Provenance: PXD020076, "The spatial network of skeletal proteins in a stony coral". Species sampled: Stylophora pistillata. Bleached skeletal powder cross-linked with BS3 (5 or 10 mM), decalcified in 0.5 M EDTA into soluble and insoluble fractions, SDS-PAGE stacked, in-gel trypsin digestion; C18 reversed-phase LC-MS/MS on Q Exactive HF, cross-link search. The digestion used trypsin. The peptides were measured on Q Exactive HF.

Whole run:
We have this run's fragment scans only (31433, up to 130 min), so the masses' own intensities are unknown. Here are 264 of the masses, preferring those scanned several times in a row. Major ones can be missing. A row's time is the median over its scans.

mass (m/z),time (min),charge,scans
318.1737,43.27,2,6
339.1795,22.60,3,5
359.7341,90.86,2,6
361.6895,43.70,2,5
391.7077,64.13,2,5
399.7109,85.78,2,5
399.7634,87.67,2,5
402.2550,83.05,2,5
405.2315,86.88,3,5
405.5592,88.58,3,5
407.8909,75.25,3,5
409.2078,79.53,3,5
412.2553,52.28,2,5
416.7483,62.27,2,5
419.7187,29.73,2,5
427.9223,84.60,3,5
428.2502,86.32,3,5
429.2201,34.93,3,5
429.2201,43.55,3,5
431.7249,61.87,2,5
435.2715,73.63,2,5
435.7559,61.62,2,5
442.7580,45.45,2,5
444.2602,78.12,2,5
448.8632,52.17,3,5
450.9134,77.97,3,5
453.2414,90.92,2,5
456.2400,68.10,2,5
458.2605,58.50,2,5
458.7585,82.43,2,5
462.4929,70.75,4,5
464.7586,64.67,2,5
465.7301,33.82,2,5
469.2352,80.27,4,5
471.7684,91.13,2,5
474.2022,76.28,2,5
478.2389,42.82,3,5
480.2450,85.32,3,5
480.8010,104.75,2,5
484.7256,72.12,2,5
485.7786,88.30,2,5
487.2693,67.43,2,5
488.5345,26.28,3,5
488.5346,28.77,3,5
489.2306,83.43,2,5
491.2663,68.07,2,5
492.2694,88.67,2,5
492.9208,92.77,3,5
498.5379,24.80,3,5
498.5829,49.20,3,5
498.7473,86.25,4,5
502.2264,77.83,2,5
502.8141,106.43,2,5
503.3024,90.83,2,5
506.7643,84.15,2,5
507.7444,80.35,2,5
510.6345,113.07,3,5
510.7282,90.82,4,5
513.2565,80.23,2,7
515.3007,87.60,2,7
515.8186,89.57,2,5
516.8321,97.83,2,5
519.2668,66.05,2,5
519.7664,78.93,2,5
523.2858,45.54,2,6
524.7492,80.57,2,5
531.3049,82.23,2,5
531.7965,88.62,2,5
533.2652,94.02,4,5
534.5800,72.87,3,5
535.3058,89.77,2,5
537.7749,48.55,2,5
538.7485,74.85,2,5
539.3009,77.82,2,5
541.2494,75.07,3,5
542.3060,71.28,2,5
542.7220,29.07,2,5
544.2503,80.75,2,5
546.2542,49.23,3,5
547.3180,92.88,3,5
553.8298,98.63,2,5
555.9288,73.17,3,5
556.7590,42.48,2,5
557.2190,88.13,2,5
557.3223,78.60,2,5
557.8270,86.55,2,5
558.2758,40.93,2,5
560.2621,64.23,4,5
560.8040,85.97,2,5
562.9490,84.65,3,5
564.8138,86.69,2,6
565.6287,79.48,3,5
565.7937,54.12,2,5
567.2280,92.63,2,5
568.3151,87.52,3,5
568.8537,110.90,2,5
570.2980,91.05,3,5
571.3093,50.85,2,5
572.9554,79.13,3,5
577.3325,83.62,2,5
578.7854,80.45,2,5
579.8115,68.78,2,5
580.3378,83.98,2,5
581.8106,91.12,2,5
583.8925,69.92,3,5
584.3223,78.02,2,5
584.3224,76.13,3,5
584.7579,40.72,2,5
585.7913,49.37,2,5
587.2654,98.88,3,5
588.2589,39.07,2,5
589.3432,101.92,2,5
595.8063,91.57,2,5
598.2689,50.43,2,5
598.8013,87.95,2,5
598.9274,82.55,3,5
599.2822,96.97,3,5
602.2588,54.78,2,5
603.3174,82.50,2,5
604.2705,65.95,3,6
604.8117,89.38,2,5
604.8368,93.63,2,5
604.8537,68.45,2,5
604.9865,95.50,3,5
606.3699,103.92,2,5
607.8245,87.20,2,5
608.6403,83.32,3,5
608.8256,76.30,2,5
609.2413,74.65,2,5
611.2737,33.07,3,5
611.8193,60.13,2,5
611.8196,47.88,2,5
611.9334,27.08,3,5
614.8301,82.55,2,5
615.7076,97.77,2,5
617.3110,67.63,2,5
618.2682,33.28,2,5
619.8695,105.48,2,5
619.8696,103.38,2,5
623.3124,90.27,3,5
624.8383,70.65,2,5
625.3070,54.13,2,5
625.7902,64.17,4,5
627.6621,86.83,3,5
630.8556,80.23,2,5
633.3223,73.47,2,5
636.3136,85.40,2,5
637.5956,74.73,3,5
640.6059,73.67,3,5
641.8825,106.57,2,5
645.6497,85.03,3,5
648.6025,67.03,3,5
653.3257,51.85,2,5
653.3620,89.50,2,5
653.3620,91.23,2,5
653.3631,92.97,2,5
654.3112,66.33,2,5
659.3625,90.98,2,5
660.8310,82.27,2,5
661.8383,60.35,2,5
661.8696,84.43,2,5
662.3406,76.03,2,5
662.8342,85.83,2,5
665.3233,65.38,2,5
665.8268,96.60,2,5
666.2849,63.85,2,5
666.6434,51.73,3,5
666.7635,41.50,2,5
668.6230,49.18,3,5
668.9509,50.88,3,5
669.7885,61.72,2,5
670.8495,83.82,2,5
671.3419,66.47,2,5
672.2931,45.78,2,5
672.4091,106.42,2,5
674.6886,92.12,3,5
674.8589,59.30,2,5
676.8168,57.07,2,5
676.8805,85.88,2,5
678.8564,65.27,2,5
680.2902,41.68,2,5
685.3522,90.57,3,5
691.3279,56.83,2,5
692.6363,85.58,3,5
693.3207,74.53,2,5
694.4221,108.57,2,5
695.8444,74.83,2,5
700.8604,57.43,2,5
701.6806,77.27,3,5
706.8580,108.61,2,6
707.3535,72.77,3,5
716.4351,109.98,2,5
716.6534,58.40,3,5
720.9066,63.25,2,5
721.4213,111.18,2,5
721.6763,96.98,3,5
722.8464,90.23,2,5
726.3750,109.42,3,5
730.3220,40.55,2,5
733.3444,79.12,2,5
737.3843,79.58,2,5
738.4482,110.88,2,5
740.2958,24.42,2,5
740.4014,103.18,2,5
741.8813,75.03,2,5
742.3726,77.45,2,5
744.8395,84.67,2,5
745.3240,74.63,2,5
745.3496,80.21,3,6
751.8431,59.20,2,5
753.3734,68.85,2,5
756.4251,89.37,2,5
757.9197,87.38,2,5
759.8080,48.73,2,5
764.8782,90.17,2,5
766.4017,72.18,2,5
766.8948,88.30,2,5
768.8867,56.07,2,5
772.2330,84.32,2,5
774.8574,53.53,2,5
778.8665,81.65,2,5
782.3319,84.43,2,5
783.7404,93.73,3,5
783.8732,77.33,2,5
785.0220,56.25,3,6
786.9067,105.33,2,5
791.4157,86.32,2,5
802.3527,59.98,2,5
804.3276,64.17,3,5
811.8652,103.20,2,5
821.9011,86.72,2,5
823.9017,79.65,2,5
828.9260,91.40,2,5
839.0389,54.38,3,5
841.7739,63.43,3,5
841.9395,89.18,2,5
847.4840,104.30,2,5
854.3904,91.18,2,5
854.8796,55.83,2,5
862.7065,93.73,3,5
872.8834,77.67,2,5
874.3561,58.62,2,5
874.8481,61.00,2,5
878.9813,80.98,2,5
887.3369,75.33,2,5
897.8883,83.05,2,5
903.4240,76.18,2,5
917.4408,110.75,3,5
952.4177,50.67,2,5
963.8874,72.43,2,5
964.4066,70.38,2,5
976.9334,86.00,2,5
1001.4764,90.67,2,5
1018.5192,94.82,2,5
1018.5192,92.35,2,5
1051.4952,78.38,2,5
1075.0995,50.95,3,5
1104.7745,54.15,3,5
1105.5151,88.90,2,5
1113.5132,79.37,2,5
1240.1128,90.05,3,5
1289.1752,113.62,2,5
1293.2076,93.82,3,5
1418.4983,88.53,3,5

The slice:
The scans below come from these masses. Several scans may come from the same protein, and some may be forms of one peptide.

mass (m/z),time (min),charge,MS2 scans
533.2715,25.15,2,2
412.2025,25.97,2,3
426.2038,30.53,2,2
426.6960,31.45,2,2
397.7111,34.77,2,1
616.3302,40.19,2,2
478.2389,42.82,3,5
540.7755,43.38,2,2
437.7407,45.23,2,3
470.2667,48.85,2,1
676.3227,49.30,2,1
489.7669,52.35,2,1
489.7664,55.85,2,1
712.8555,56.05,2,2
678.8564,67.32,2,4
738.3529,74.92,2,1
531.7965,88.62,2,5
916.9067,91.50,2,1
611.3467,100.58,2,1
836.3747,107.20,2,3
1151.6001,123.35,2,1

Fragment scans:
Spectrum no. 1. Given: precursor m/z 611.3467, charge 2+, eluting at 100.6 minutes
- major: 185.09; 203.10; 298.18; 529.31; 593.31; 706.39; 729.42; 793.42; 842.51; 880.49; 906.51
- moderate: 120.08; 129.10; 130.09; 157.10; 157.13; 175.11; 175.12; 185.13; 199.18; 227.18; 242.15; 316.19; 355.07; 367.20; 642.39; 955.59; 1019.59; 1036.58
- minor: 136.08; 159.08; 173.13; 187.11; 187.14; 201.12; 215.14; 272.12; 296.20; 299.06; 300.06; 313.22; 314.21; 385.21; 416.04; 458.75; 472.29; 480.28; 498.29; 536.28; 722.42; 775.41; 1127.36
Peptide candidates:
#1 TTLLSLGTM[Oxidation]IR (secure, 99%)
Labelled peaks:
GT internal	159.08
LS-CO internal	173.13
a2+	175.11
y1+	175.12
b2-H2O+	185.09
TL-CO internal	187.14
LL-CO internal	199.18
LS internal	201.12
b2+	203.10
TL internal	215.14
LL internal	227.18
LLS-H2O internal	296.20
b3-H2O+	298.18
LLS internal	314.21
b3+	316.19
y4-CH4SO+	472.29
b5-H2O+	498.29
y5-CH4SO+	529.31
y4+	536.28
y5+	593.31
y6-CH4SO+	642.39
y6+	706.39
y7-CH4SO+	729.42
y7-H2O+	775.41
y7+	793.42
y8-CH4SO+	842.51
y8+	906.51
y9-CH4SO+	955.59
y9+	1019.59

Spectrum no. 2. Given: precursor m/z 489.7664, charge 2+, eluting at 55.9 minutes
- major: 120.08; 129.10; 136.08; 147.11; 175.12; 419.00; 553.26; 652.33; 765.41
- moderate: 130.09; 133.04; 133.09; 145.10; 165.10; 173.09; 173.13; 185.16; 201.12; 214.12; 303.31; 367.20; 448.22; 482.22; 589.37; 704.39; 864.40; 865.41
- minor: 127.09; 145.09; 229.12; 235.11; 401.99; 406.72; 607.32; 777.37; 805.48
Peptide candidates:
#1 GGVLVAN[Deamidated]GYK (secure, 99%)
Labelled peaks:
y1-H2O+	129.10
y1-NH3+	130.09
immonium Y	136.08
y1+	147.11
b3+	214.12
y3+	367.20
y4+	482.22
y5+	553.26
y6+	652.33
y7+	765.41

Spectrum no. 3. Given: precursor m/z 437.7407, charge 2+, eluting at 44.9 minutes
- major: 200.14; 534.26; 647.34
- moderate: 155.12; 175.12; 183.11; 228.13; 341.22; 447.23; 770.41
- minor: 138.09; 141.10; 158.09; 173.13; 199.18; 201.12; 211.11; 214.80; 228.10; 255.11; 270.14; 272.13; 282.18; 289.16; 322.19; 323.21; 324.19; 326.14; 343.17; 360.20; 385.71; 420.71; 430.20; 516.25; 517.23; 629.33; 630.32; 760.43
Peptide candidates:
#1 NLLSSANR (secure, 99%)
Labelled peaks:
y1-NH3+	158.09
LS-CO internal	173.13
y1+	175.12
LS-H2O internal	183.11
a2+	200.14
LS internal	201.12
b2-NH3+	211.11
b2+	228.13
y2-NH3+	272.13
y2+	289.16
b3-H2O+	323.21
b3-NH3+	324.19
b3+	341.22
y3-NH3+	343.17
y3+	360.20
y4-NH3+	430.20
y4+	447.23
y5-H2O+	516.25
y5-NH3+	517.23
y5+	534.26
y6-H2O+	629.33
y6-NH3+	630.32
y6+	647.34
y7+	760.43

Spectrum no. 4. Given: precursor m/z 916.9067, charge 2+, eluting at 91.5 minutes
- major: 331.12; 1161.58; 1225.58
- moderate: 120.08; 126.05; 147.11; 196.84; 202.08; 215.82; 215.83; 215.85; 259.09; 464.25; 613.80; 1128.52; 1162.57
Peptide candidates:
#1 SNEEFPESDGYLGLM[Oxidation]K isolated at M+1 (probable, 90%)
Labelled peaks:
immonium F	120.08
y1+	147.11
b2+	202.08
EE internal	259.09
b3+	331.12
y4+	464.25
y10+	1128.52
y11-CH4SO+	1161.58
y11+	1225.58

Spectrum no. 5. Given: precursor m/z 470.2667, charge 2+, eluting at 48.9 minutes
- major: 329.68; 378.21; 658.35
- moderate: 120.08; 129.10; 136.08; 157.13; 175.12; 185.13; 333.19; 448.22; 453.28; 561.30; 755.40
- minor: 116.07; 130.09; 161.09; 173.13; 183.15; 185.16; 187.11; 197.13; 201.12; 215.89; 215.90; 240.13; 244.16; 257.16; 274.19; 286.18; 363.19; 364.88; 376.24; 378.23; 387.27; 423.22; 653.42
Peptide candidates:
#1 IAPPIDGTR (secure, 99%)
Labelled peaks:
a2+	157.13
y1+	175.12
b2+	185.13
y6++	329.68
y3+	333.19
y7++	378.21
PPID internal	423.22
y4+	448.22
y5+	561.30
y6+	658.35
y7+	755.40

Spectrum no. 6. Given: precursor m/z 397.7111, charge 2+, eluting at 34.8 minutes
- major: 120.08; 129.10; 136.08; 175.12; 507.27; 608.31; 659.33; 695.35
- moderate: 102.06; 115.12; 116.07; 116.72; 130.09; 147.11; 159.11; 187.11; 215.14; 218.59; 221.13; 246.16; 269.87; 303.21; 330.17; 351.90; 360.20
Peptide candidates:
#1 VSTFNAR (secure, 99%)
Labelled peaks:
immonium F	120.08
a2+	159.11
y1+	175.12
b2+	187.11
y2+	246.16
y3+	360.20
y4+	507.27
y5+	608.31
y6+	695.35

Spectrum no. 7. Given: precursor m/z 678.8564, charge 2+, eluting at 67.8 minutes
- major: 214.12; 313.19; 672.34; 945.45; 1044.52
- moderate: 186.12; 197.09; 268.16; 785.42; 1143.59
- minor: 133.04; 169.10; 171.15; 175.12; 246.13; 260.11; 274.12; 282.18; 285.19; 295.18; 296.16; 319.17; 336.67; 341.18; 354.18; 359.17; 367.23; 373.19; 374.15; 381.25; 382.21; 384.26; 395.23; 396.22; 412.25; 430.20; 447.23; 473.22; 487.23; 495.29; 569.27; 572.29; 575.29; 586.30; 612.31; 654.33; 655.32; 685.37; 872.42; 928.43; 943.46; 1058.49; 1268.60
Peptide candidates:
#1 VNVVC[Carbamidomethyl]LPQQGSR (favoured, 75%)
Labelled peaks:
immonium C(cam)	133.04
y1+	175.12
a2+	186.12
b2-NH3+	197.09
b2+	214.12
C[Carbamidomethyl]L-CO internal	246.13
VC[Carbamidomethyl] internal	260.11
C[Carbamidomethyl]L internal	274.12
a3+	285.19
b3-H2O+	295.18
b3-NH3+	296.16
b3+	313.19
y3+	319.17
y6++	336.67
PQQ internal	354.18
VVC[Carbamidomethyl] internal	359.17
VC[Carbamidomethyl]L internal	373.19
a4+	384.26
b4-NH3+	395.23
b4+	412.25
y4-NH3+	430.20
y4+	447.23
NVVC[Carbamidomethyl] internal	473.22
b5+	572.29
y5+	575.29
y6-H2O+	654.33
y6-NH3+	655.32
y6+	672.34
b6+	685.37
y7+	785.42
y8-NH3+	928.43
y8+	945.45
y9+	1044.52
y10+	1143.59

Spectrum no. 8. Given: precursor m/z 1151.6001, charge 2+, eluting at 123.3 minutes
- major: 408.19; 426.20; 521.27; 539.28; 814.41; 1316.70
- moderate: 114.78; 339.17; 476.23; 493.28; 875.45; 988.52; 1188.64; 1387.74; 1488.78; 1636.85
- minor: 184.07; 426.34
Peptide candidates:
#1 [Gln->pyro-Glu]-QINSLQFTAGATVINTAIEEAK (probable, 90%)
Labelled peaks:
b3+	339.17
b4-H2O+	408.19
b4+	426.20
y4+	476.23
b5-H2O+	521.27
b5+	539.28
b7+	814.41
y8+	875.45
y9+	988.52
y11+	1188.64
y13+	1316.70
y14+	1387.74
y15+	1488.78

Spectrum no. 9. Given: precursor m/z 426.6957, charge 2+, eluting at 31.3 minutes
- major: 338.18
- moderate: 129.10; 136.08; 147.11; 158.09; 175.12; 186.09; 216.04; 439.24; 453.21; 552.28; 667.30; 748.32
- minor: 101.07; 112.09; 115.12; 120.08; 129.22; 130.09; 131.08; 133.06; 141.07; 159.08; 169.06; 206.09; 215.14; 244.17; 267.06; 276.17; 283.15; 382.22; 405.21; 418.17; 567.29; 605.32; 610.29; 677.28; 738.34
Peptide candidates:
#1 NADVN[Deamidated]YR (secure, 99%)
Labelled peaks:
immonium R-NH3	112.09
immonium Y	136.08
a2+	158.09
b2-NH3+	169.06
y1+	175.12
b2+	186.09
y2+	338.18
y3+	453.21
y4+	552.28
y5+	667.30
y6+	738.34

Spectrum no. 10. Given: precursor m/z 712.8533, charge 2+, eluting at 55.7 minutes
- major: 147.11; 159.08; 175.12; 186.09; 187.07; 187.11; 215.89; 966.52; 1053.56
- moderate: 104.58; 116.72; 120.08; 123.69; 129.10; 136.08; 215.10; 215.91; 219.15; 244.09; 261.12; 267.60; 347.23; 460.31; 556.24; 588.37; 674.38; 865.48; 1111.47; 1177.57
Peptide candidates:
#1 DAGQSTNYQLTVK (secure, 99%)
Labelled peaks:
y1-H2O+	129.10
immonium Y	136.08
y1+	147.11
a2+	159.08
GQ internal	186.09
b2+	187.07
b3+	244.09
y3+	347.23
y4+	460.31
y5+	588.37
y7+	865.48
y8+	966.52
y9+	1053.56

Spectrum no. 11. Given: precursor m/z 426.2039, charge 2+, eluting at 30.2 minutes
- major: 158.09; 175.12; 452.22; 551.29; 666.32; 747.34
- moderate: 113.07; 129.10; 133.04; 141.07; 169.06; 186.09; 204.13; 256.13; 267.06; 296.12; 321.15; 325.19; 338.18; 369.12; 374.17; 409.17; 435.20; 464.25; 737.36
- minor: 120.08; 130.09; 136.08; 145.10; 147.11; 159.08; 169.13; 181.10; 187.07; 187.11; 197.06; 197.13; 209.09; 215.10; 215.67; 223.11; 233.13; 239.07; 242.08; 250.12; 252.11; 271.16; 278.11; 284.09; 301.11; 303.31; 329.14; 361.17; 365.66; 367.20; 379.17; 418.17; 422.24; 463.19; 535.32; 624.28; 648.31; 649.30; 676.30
Compared with scan 9, the neutral mass is about 0.98 Da lighter. The peaks in common include scan 9's b2+, y1+ and y2+. Shifted by that mass: that scan's y3+ to 452.22, y4+ to 551.29, y5+ to 666.32, y6+ to 737.36.
Peptide candidates:
#1 NADVNYR (secure, 99%)
Labelled peaks:
immonium Y	136.08
a2+	158.09
AD-CO internal	159.08
b2-NH3+	169.06
y1+	175.12
b2+	186.09
AD internal	187.07
DV-CO internal	187.11
DV internal	215.10
NY-CO internal	250.12
NY internal	278.11
b3-NH3+	284.09
b3+	301.11
y2-NH3+	321.15
DVN internal	329.14
y2+	338.18
y3-NH3+	435.20
y3+	452.22
y4+	551.29
y5-H2O+	648.31
y5-NH3+	649.30
y5+	666.32
y6+	737.36

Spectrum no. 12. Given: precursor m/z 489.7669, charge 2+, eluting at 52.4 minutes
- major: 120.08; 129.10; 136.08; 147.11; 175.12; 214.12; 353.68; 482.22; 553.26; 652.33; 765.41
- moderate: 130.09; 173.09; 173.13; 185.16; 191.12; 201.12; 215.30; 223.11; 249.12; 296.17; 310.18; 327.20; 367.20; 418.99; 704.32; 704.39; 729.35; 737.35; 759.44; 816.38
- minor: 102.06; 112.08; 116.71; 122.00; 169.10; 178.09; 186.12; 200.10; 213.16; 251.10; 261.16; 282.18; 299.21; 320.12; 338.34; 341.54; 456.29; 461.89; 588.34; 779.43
The same precursor as scan 2, but 4 min earlier. The peaks in common include that scan's b3+, y1+, y3+, y4+, y5+, y6+ and y7+.
Peptide candidates:
#1 GGVLVAN[Deamidated]GYK (secure, 99%)
Labelled peaks:
y1-H2O+	129.10
y1-NH3+	130.09
immonium Y	136.08
y1+	147.11
VL-CO internal	185.16
a3+	186.12
VL internal	213.16
b3+	214.12
a4+	299.21
y2+	310.18
b4+	327.20
y3+	367.20
y4+	482.22
y5+	553.26
y6+	652.33
y7+	765.41

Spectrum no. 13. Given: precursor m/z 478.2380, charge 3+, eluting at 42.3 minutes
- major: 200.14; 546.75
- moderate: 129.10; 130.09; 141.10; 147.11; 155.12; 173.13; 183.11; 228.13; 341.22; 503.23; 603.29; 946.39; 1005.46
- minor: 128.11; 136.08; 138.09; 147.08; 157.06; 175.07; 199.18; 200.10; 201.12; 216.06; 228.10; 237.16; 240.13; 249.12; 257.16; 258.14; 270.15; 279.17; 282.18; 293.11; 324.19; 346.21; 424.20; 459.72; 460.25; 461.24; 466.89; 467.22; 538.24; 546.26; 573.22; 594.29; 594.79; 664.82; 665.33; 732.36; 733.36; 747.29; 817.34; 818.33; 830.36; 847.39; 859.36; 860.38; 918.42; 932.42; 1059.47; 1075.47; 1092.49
Relative to scan 3, the neutral mass is about 558.23 Da heavier. Recurring here: scan 3's b2+ and b3+. Moved by the same mass: scan 3's y2+ to 847.39 (y7+ here), y3+ to 918.42 (y8+ here), y4+ to 1005.46 (y9+ here), y5+ to 1092.49 (y10+ here).
Peptide candidates:
#1 NLLSSAN[Deamidated]RDN[Deamidated]AQK (secure, 98%)
Labelled peaks:
y1-H2O+	129.10
y1-NH3+	130.09
y2++	138.09
SS-CO internal	147.08
y1+	147.11
SS-H2O internal	157.06
LS-CO internal	173.13
SS internal	175.07
LS-H2O internal	183.11
AQ internal	200.10
a2+	200.14
LS internal	201.12
b2+	228.13
y2-H2O+	257.16
y2-NH3+	258.14
b3-NH3+	324.19
b3+	341.22
y3+	346.21
y7++	424.20
y8++	459.72
y4+	461.24
y9++	503.23
y10-NH3++	538.24
y10++	546.75
y11-H2O++	594.29
y11-NH3++	594.79
y11++	603.29
y6+	732.36
y7-NH3+	830.36
y7+	847.39
y8+	918.42
y9+	1005.46
y10-NH3+	1075.47
y10+	1092.49

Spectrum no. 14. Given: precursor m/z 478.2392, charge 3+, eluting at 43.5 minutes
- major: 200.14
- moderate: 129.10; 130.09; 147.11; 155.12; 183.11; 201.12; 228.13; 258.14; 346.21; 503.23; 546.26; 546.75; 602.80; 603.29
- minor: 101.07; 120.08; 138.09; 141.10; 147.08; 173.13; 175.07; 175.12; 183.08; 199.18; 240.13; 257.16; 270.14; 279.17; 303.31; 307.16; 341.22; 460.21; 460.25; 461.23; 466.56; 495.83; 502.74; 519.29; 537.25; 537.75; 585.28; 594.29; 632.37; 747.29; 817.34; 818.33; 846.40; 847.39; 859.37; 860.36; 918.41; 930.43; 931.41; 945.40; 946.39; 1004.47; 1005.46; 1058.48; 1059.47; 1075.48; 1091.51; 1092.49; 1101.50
The same precursor as scan 13. Shared peaks include that scan's y4+, y7+, y8+, y9+, y9++, y10+, y10++ and y11++.
Peptide candidates:
#1 NLLSSAN[Deamidated]RDN[Deamidated]AQK (probable, 90%)
Labelled peaks:
immonium Q	101.07
y1-H2O+	129.10
y1-NH3+	130.09
y2++	138.09
SS-CO internal	147.08
y1+	147.11
LS-CO internal	173.13
SS internal	175.07
LS-H2O internal	183.11
a2+	200.14
LS internal	201.12
b2+	228.13
y2-H2O+	257.16
y2-NH3+	258.14
b3+	341.22
y3+	346.21
y4+	461.23
y9++	503.23
y10-H2O++	537.75
y10++	546.75
y11-H2O++	594.29
y11++	603.29
y7+	847.39
y8+	918.41
y9+	1005.46
y10-NH3+	1075.48
y10+	1092.49

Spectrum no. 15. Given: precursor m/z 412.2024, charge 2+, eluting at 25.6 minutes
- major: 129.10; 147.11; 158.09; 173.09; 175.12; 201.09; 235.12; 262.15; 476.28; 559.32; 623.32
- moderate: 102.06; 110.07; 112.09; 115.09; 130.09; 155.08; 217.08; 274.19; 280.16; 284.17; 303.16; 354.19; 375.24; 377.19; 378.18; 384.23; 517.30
Peptide candidates:
#1 AEM[Oxidation]TLSR (secure, 99%)
Labelled peaks:
immonium E	102.06
immonium R-NH3	112.09
y1-NH3+	158.09
a2+	173.09
y1+	175.12
b2+	201.09
y2+	262.15
y5-H2O++	303.16
y3+	375.24
y4+	476.28
y5-CH4SO+	559.32
y5+	623.32

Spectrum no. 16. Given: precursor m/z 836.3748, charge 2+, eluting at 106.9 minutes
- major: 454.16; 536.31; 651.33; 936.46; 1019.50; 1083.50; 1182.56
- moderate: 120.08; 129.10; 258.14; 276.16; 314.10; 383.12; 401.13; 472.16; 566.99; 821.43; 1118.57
Peptide candidates:
#1 ESDSAVM[Oxidation]DAVDFLEK (secure, 99%)
Labelled peaks:
immonium F	120.08
y1-H2O+	129.10
y2-H2O+	258.14
y2+	276.16
b3-H2O+	314.10
b4-H2O+	401.13
b5-H2O+	472.16
y4+	536.31
y5+	651.33
y7+	821.43
y8+	936.46
y9-CH4SO+	1019.50
y9+	1083.50
y10-CH4SO+	1118.57
y10+	1182.56

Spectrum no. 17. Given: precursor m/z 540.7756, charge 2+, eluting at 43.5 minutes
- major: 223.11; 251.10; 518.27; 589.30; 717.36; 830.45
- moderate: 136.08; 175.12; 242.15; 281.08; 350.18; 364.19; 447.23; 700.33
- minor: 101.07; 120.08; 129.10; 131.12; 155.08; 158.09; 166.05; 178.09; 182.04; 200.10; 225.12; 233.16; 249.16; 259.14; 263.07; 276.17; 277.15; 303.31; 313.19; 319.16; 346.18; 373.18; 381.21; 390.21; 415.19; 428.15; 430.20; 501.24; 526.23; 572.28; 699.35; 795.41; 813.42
Peptide candidates:
#1 SYLQAAGNTR (secure, 99%)
Labelled peaks:
immonium Q	101.07
immonium Y	136.08
y1-NH3+	158.09
y1+	175.12
QA internal	200.10
a2+	223.11
LQ internal	242.15
YL-CO internal	249.16
b2+	251.10
y2-NH3+	259.14
y2+	276.17
YL internal	277.15
LQA internal	313.19
b3-H2O+	346.18
y7-H2O++	350.18
b3+	364.19
y3-NH3+	373.18
y3+	390.21
y4-NH3+	430.20
y4+	447.23
y5-NH3+	501.24
y5+	518.27
y6-NH3+	572.28
y6+	589.30
y7-H2O+	699.35
y7-NH3+	700.33
y7+	717.36
y8-NH3+	813.42
y8+	830.45

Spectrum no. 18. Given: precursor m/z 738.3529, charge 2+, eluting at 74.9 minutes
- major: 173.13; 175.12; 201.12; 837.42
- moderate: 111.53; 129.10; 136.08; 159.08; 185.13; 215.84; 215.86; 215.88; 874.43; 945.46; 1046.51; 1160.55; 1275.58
Peptide candidates:
#1 SIDNTADLENLDR (secure, 99%)
Labelled peaks:
a2+	173.13
y1+	175.12
b2+	201.12
y7+	874.43
y8+	945.46
y9+	1046.51
y10+	1160.55
y11+	1275.58

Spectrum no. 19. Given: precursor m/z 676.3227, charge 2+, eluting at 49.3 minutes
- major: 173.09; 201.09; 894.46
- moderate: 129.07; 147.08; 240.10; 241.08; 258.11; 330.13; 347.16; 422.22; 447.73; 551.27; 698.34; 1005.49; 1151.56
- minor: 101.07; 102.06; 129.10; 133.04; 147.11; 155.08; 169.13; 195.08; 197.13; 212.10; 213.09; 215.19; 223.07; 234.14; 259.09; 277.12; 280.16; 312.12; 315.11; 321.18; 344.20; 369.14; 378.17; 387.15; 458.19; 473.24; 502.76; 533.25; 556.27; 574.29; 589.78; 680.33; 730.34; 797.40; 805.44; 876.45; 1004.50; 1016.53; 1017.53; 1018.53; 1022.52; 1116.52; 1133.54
Peptide candidates:
#1 AEEQPVFETSSK (secure, 99%)
Labelled peaks:
immonium Q	101.07
immonium E	102.06
y1-H2O+	129.10
y1+	147.11
PV-CO internal	169.13
a2+	173.09
PV internal	197.13
b2+	201.09
y2+	234.14
EQ-H2O internal	240.10
EE-H2O internal	241.08
EQ internal	258.11
EE internal	259.09
FE internal	277.12
b3-H2O+	312.12
y3+	321.18
b3+	330.13
PVF internal	344.20
EEQ-H2O internal	369.14
FET internal	378.17
EEQ internal	387.15
y4+	422.22
y8++	447.73
b4+	458.19
PVFE internal	473.24
y9-H2O++	502.76
y5-H2O+	533.25
y5+	551.27
PVFET internal	574.29
y6-H2O+	680.33
y6+	698.34
y7+	797.40
y8-H2O+	876.45
y8+	894.46
y9-H2O+	1004.50
y9-NH3+	1005.49
y9+	1022.52
y10-H2O+	1133.54
y10+	1151.56

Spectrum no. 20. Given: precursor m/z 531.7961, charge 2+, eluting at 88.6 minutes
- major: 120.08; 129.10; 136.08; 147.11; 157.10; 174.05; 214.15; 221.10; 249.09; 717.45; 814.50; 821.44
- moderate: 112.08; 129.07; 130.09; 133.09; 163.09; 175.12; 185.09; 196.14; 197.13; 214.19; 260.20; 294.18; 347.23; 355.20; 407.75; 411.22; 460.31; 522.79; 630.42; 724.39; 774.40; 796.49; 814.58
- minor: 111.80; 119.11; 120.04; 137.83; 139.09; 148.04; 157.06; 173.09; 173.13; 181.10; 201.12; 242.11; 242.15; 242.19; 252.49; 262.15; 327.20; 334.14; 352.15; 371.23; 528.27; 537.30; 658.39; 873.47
Peptide candidates:
#1 M[Oxidation]TPSGLLSLK (secure, 99%)
Labelled peaks:
y1-H2O+	129.10
y1-NH3+	130.09
y1+	147.11
b2-CH4SO+	185.09
a2+	221.10
PSG internal	242.11
y2-H2O+	242.19
b2+	249.09
y2+	260.20
y3+	347.23
PSGL internal	355.20
SGLL internal	371.23
y8++	407.75
y4+	460.31
parent-H2O++	522.79
y6+	630.42
y7+	717.45
y8-H2O+	796.49
y8+	814.50

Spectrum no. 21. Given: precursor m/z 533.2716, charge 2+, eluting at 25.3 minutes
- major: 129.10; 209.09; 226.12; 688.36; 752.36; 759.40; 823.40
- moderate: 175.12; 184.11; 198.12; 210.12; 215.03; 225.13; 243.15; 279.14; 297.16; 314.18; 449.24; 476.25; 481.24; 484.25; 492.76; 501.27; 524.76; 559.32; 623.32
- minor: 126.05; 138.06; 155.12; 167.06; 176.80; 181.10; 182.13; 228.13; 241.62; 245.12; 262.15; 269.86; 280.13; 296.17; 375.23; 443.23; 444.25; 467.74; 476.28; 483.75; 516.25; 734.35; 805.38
Against scan 15, the neutral mass is about 242.14 Da heavier. Recurring here: scan 15's y1+, y2+, y3+, y4+ and y5+. Shifted by that mass: that scan's b2+ to 443.23 (b4+ here).
Peptide candidates:
#1 NKAEM[Oxidation]TLSR (secure, 99%)
Labelled peaks:
y1+	175.12
b2-H2O+	225.13
b2-NH3+	226.12
b2+	243.15
y2-NH3+	245.12
y2+	262.15
b3-H2O+	296.17
b3-NH3+	297.16
b3+	314.18
y3+	375.23
b4+	443.23
y8-CH4SO++	444.25
y8-NH3++	467.74
y8++	476.25
y4+	476.28
parent-CH4SO++	501.27
parent-NH3++	524.76
y5-CH4SO+	559.32
y5+	623.32
y6-CH4SO+	688.36
y6-H2O+	734.35
y6+	752.36
y7-CH4SO+	759.40
y7-H2O+	805.38
y7+	823.40

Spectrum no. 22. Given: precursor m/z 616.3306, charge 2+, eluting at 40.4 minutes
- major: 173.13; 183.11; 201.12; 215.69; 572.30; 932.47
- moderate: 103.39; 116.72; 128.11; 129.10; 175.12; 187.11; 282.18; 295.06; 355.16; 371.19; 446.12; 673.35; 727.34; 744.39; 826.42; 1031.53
Peptide candidates:
#1 VTVSTATPAGEAK (probable, 90%)
Labelled peaks:
y1-H2O+	129.10
a2+	173.13
b2-H2O+	183.11
VS internal	187.11
b2+	201.12
b3-H2O+	282.18
PAGE internal	355.16
TATP internal	371.19
y6+	572.30
y7+	673.35
y8+	744.39
y10+	932.47
y11+	1031.53

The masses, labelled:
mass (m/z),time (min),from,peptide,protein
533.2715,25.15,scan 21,NKAEM[Oxidation]TLSR,Pnliprp1
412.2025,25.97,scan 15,AEM[Oxidation]TLSR,Pnliprp1
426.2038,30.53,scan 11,NADVNYR,Pnliprp1
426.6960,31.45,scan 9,NADVN[Deamidated]YR,Pnliprp1
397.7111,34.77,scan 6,VSTFNAR,MATN3
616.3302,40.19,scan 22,VTVSTATPAGEAK,Uncharacterized protein (A0A2B4SXL5)
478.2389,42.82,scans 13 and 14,NLLSSAN[Deamidated]RDN[Deamidated]AQK,MATN3
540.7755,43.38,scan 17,SYLQAAGNTR,Pnliprp1
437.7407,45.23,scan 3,NLLSSANR,MATN3
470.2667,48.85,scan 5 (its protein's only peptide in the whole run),IAPPIDGTR,ADAMTS6 (rests on one peptide)
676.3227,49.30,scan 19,AEEQPVFETSSK,Apolipophorin (A0A2B4RUI0)
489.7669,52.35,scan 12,GGVLVAN[Deamidated]GYK,Uncharacterized protein (A0A2B4SXL5)
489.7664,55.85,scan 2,GGVLVAN[Deamidated]GYK,Uncharacterized protein (A0A2B4SXL5)
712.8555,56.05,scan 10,DAGQSTNYQLTVK,Uncharacterized protein (A0A2B4SXL5)
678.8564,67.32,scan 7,VNVVC[Carbamidomethyl]LPQQGSR (uncertain),-
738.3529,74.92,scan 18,SIDNTADLENLDR,Apolipophorin (A0A2B4RUI0)
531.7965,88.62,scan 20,M[Oxidation]TPSGLLSLK,Apolipophorin (A0A2B4RUI0)
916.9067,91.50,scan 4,SNEEFPESDGYLGLM[Oxidation]K isolated at M+1,Apolipophorin (A0A2B4RUI0)
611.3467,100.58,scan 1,TTLLSLGTM[Oxidation]IR,Apolipophorin (A0A2B4RUI0)
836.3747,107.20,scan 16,ESDSAVM[Oxidation]DAVDFLEK,Apolipophorin (A0A2B4RUI0)
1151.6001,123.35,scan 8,[Gln->pyro-Glu]-QINSLQFTAGATVINTAIEEAK,MATN3

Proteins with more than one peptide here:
- Scans 1, 4, 16, 18, 19 and 20: 6 peptides of Apolipophorin (2, A0A2B4RUI0). These scans cover residues 299-310, 446-456, 469-483, 743-755, 762-771 and 2798-2813 of its 2976 residues.
- Scans 2, 10, 12 and 22: 3 peptides of Uncharacterized protein (AWC38_SpisGene1831, A0A2B4SXL5). These scans cover residues 285-297, 373-385 and 406-415 of its 426 residues.
- Scans 3, 6, 8, 13 and 14: 4 peptides of Matrilin-3 (MATN3, A0A2B4SV97). These scans cover residues 101-135 and 162-168 of its 273 residues.
- Scans 9, 11, 15, 17 and 21: 4 peptides of Inactive pancreatic lipase-related protein 1 (Pnliprp1, A0A2B4SNE4). These scans cover residues 169-178, 224-232 and 245-251 of its 648 residues.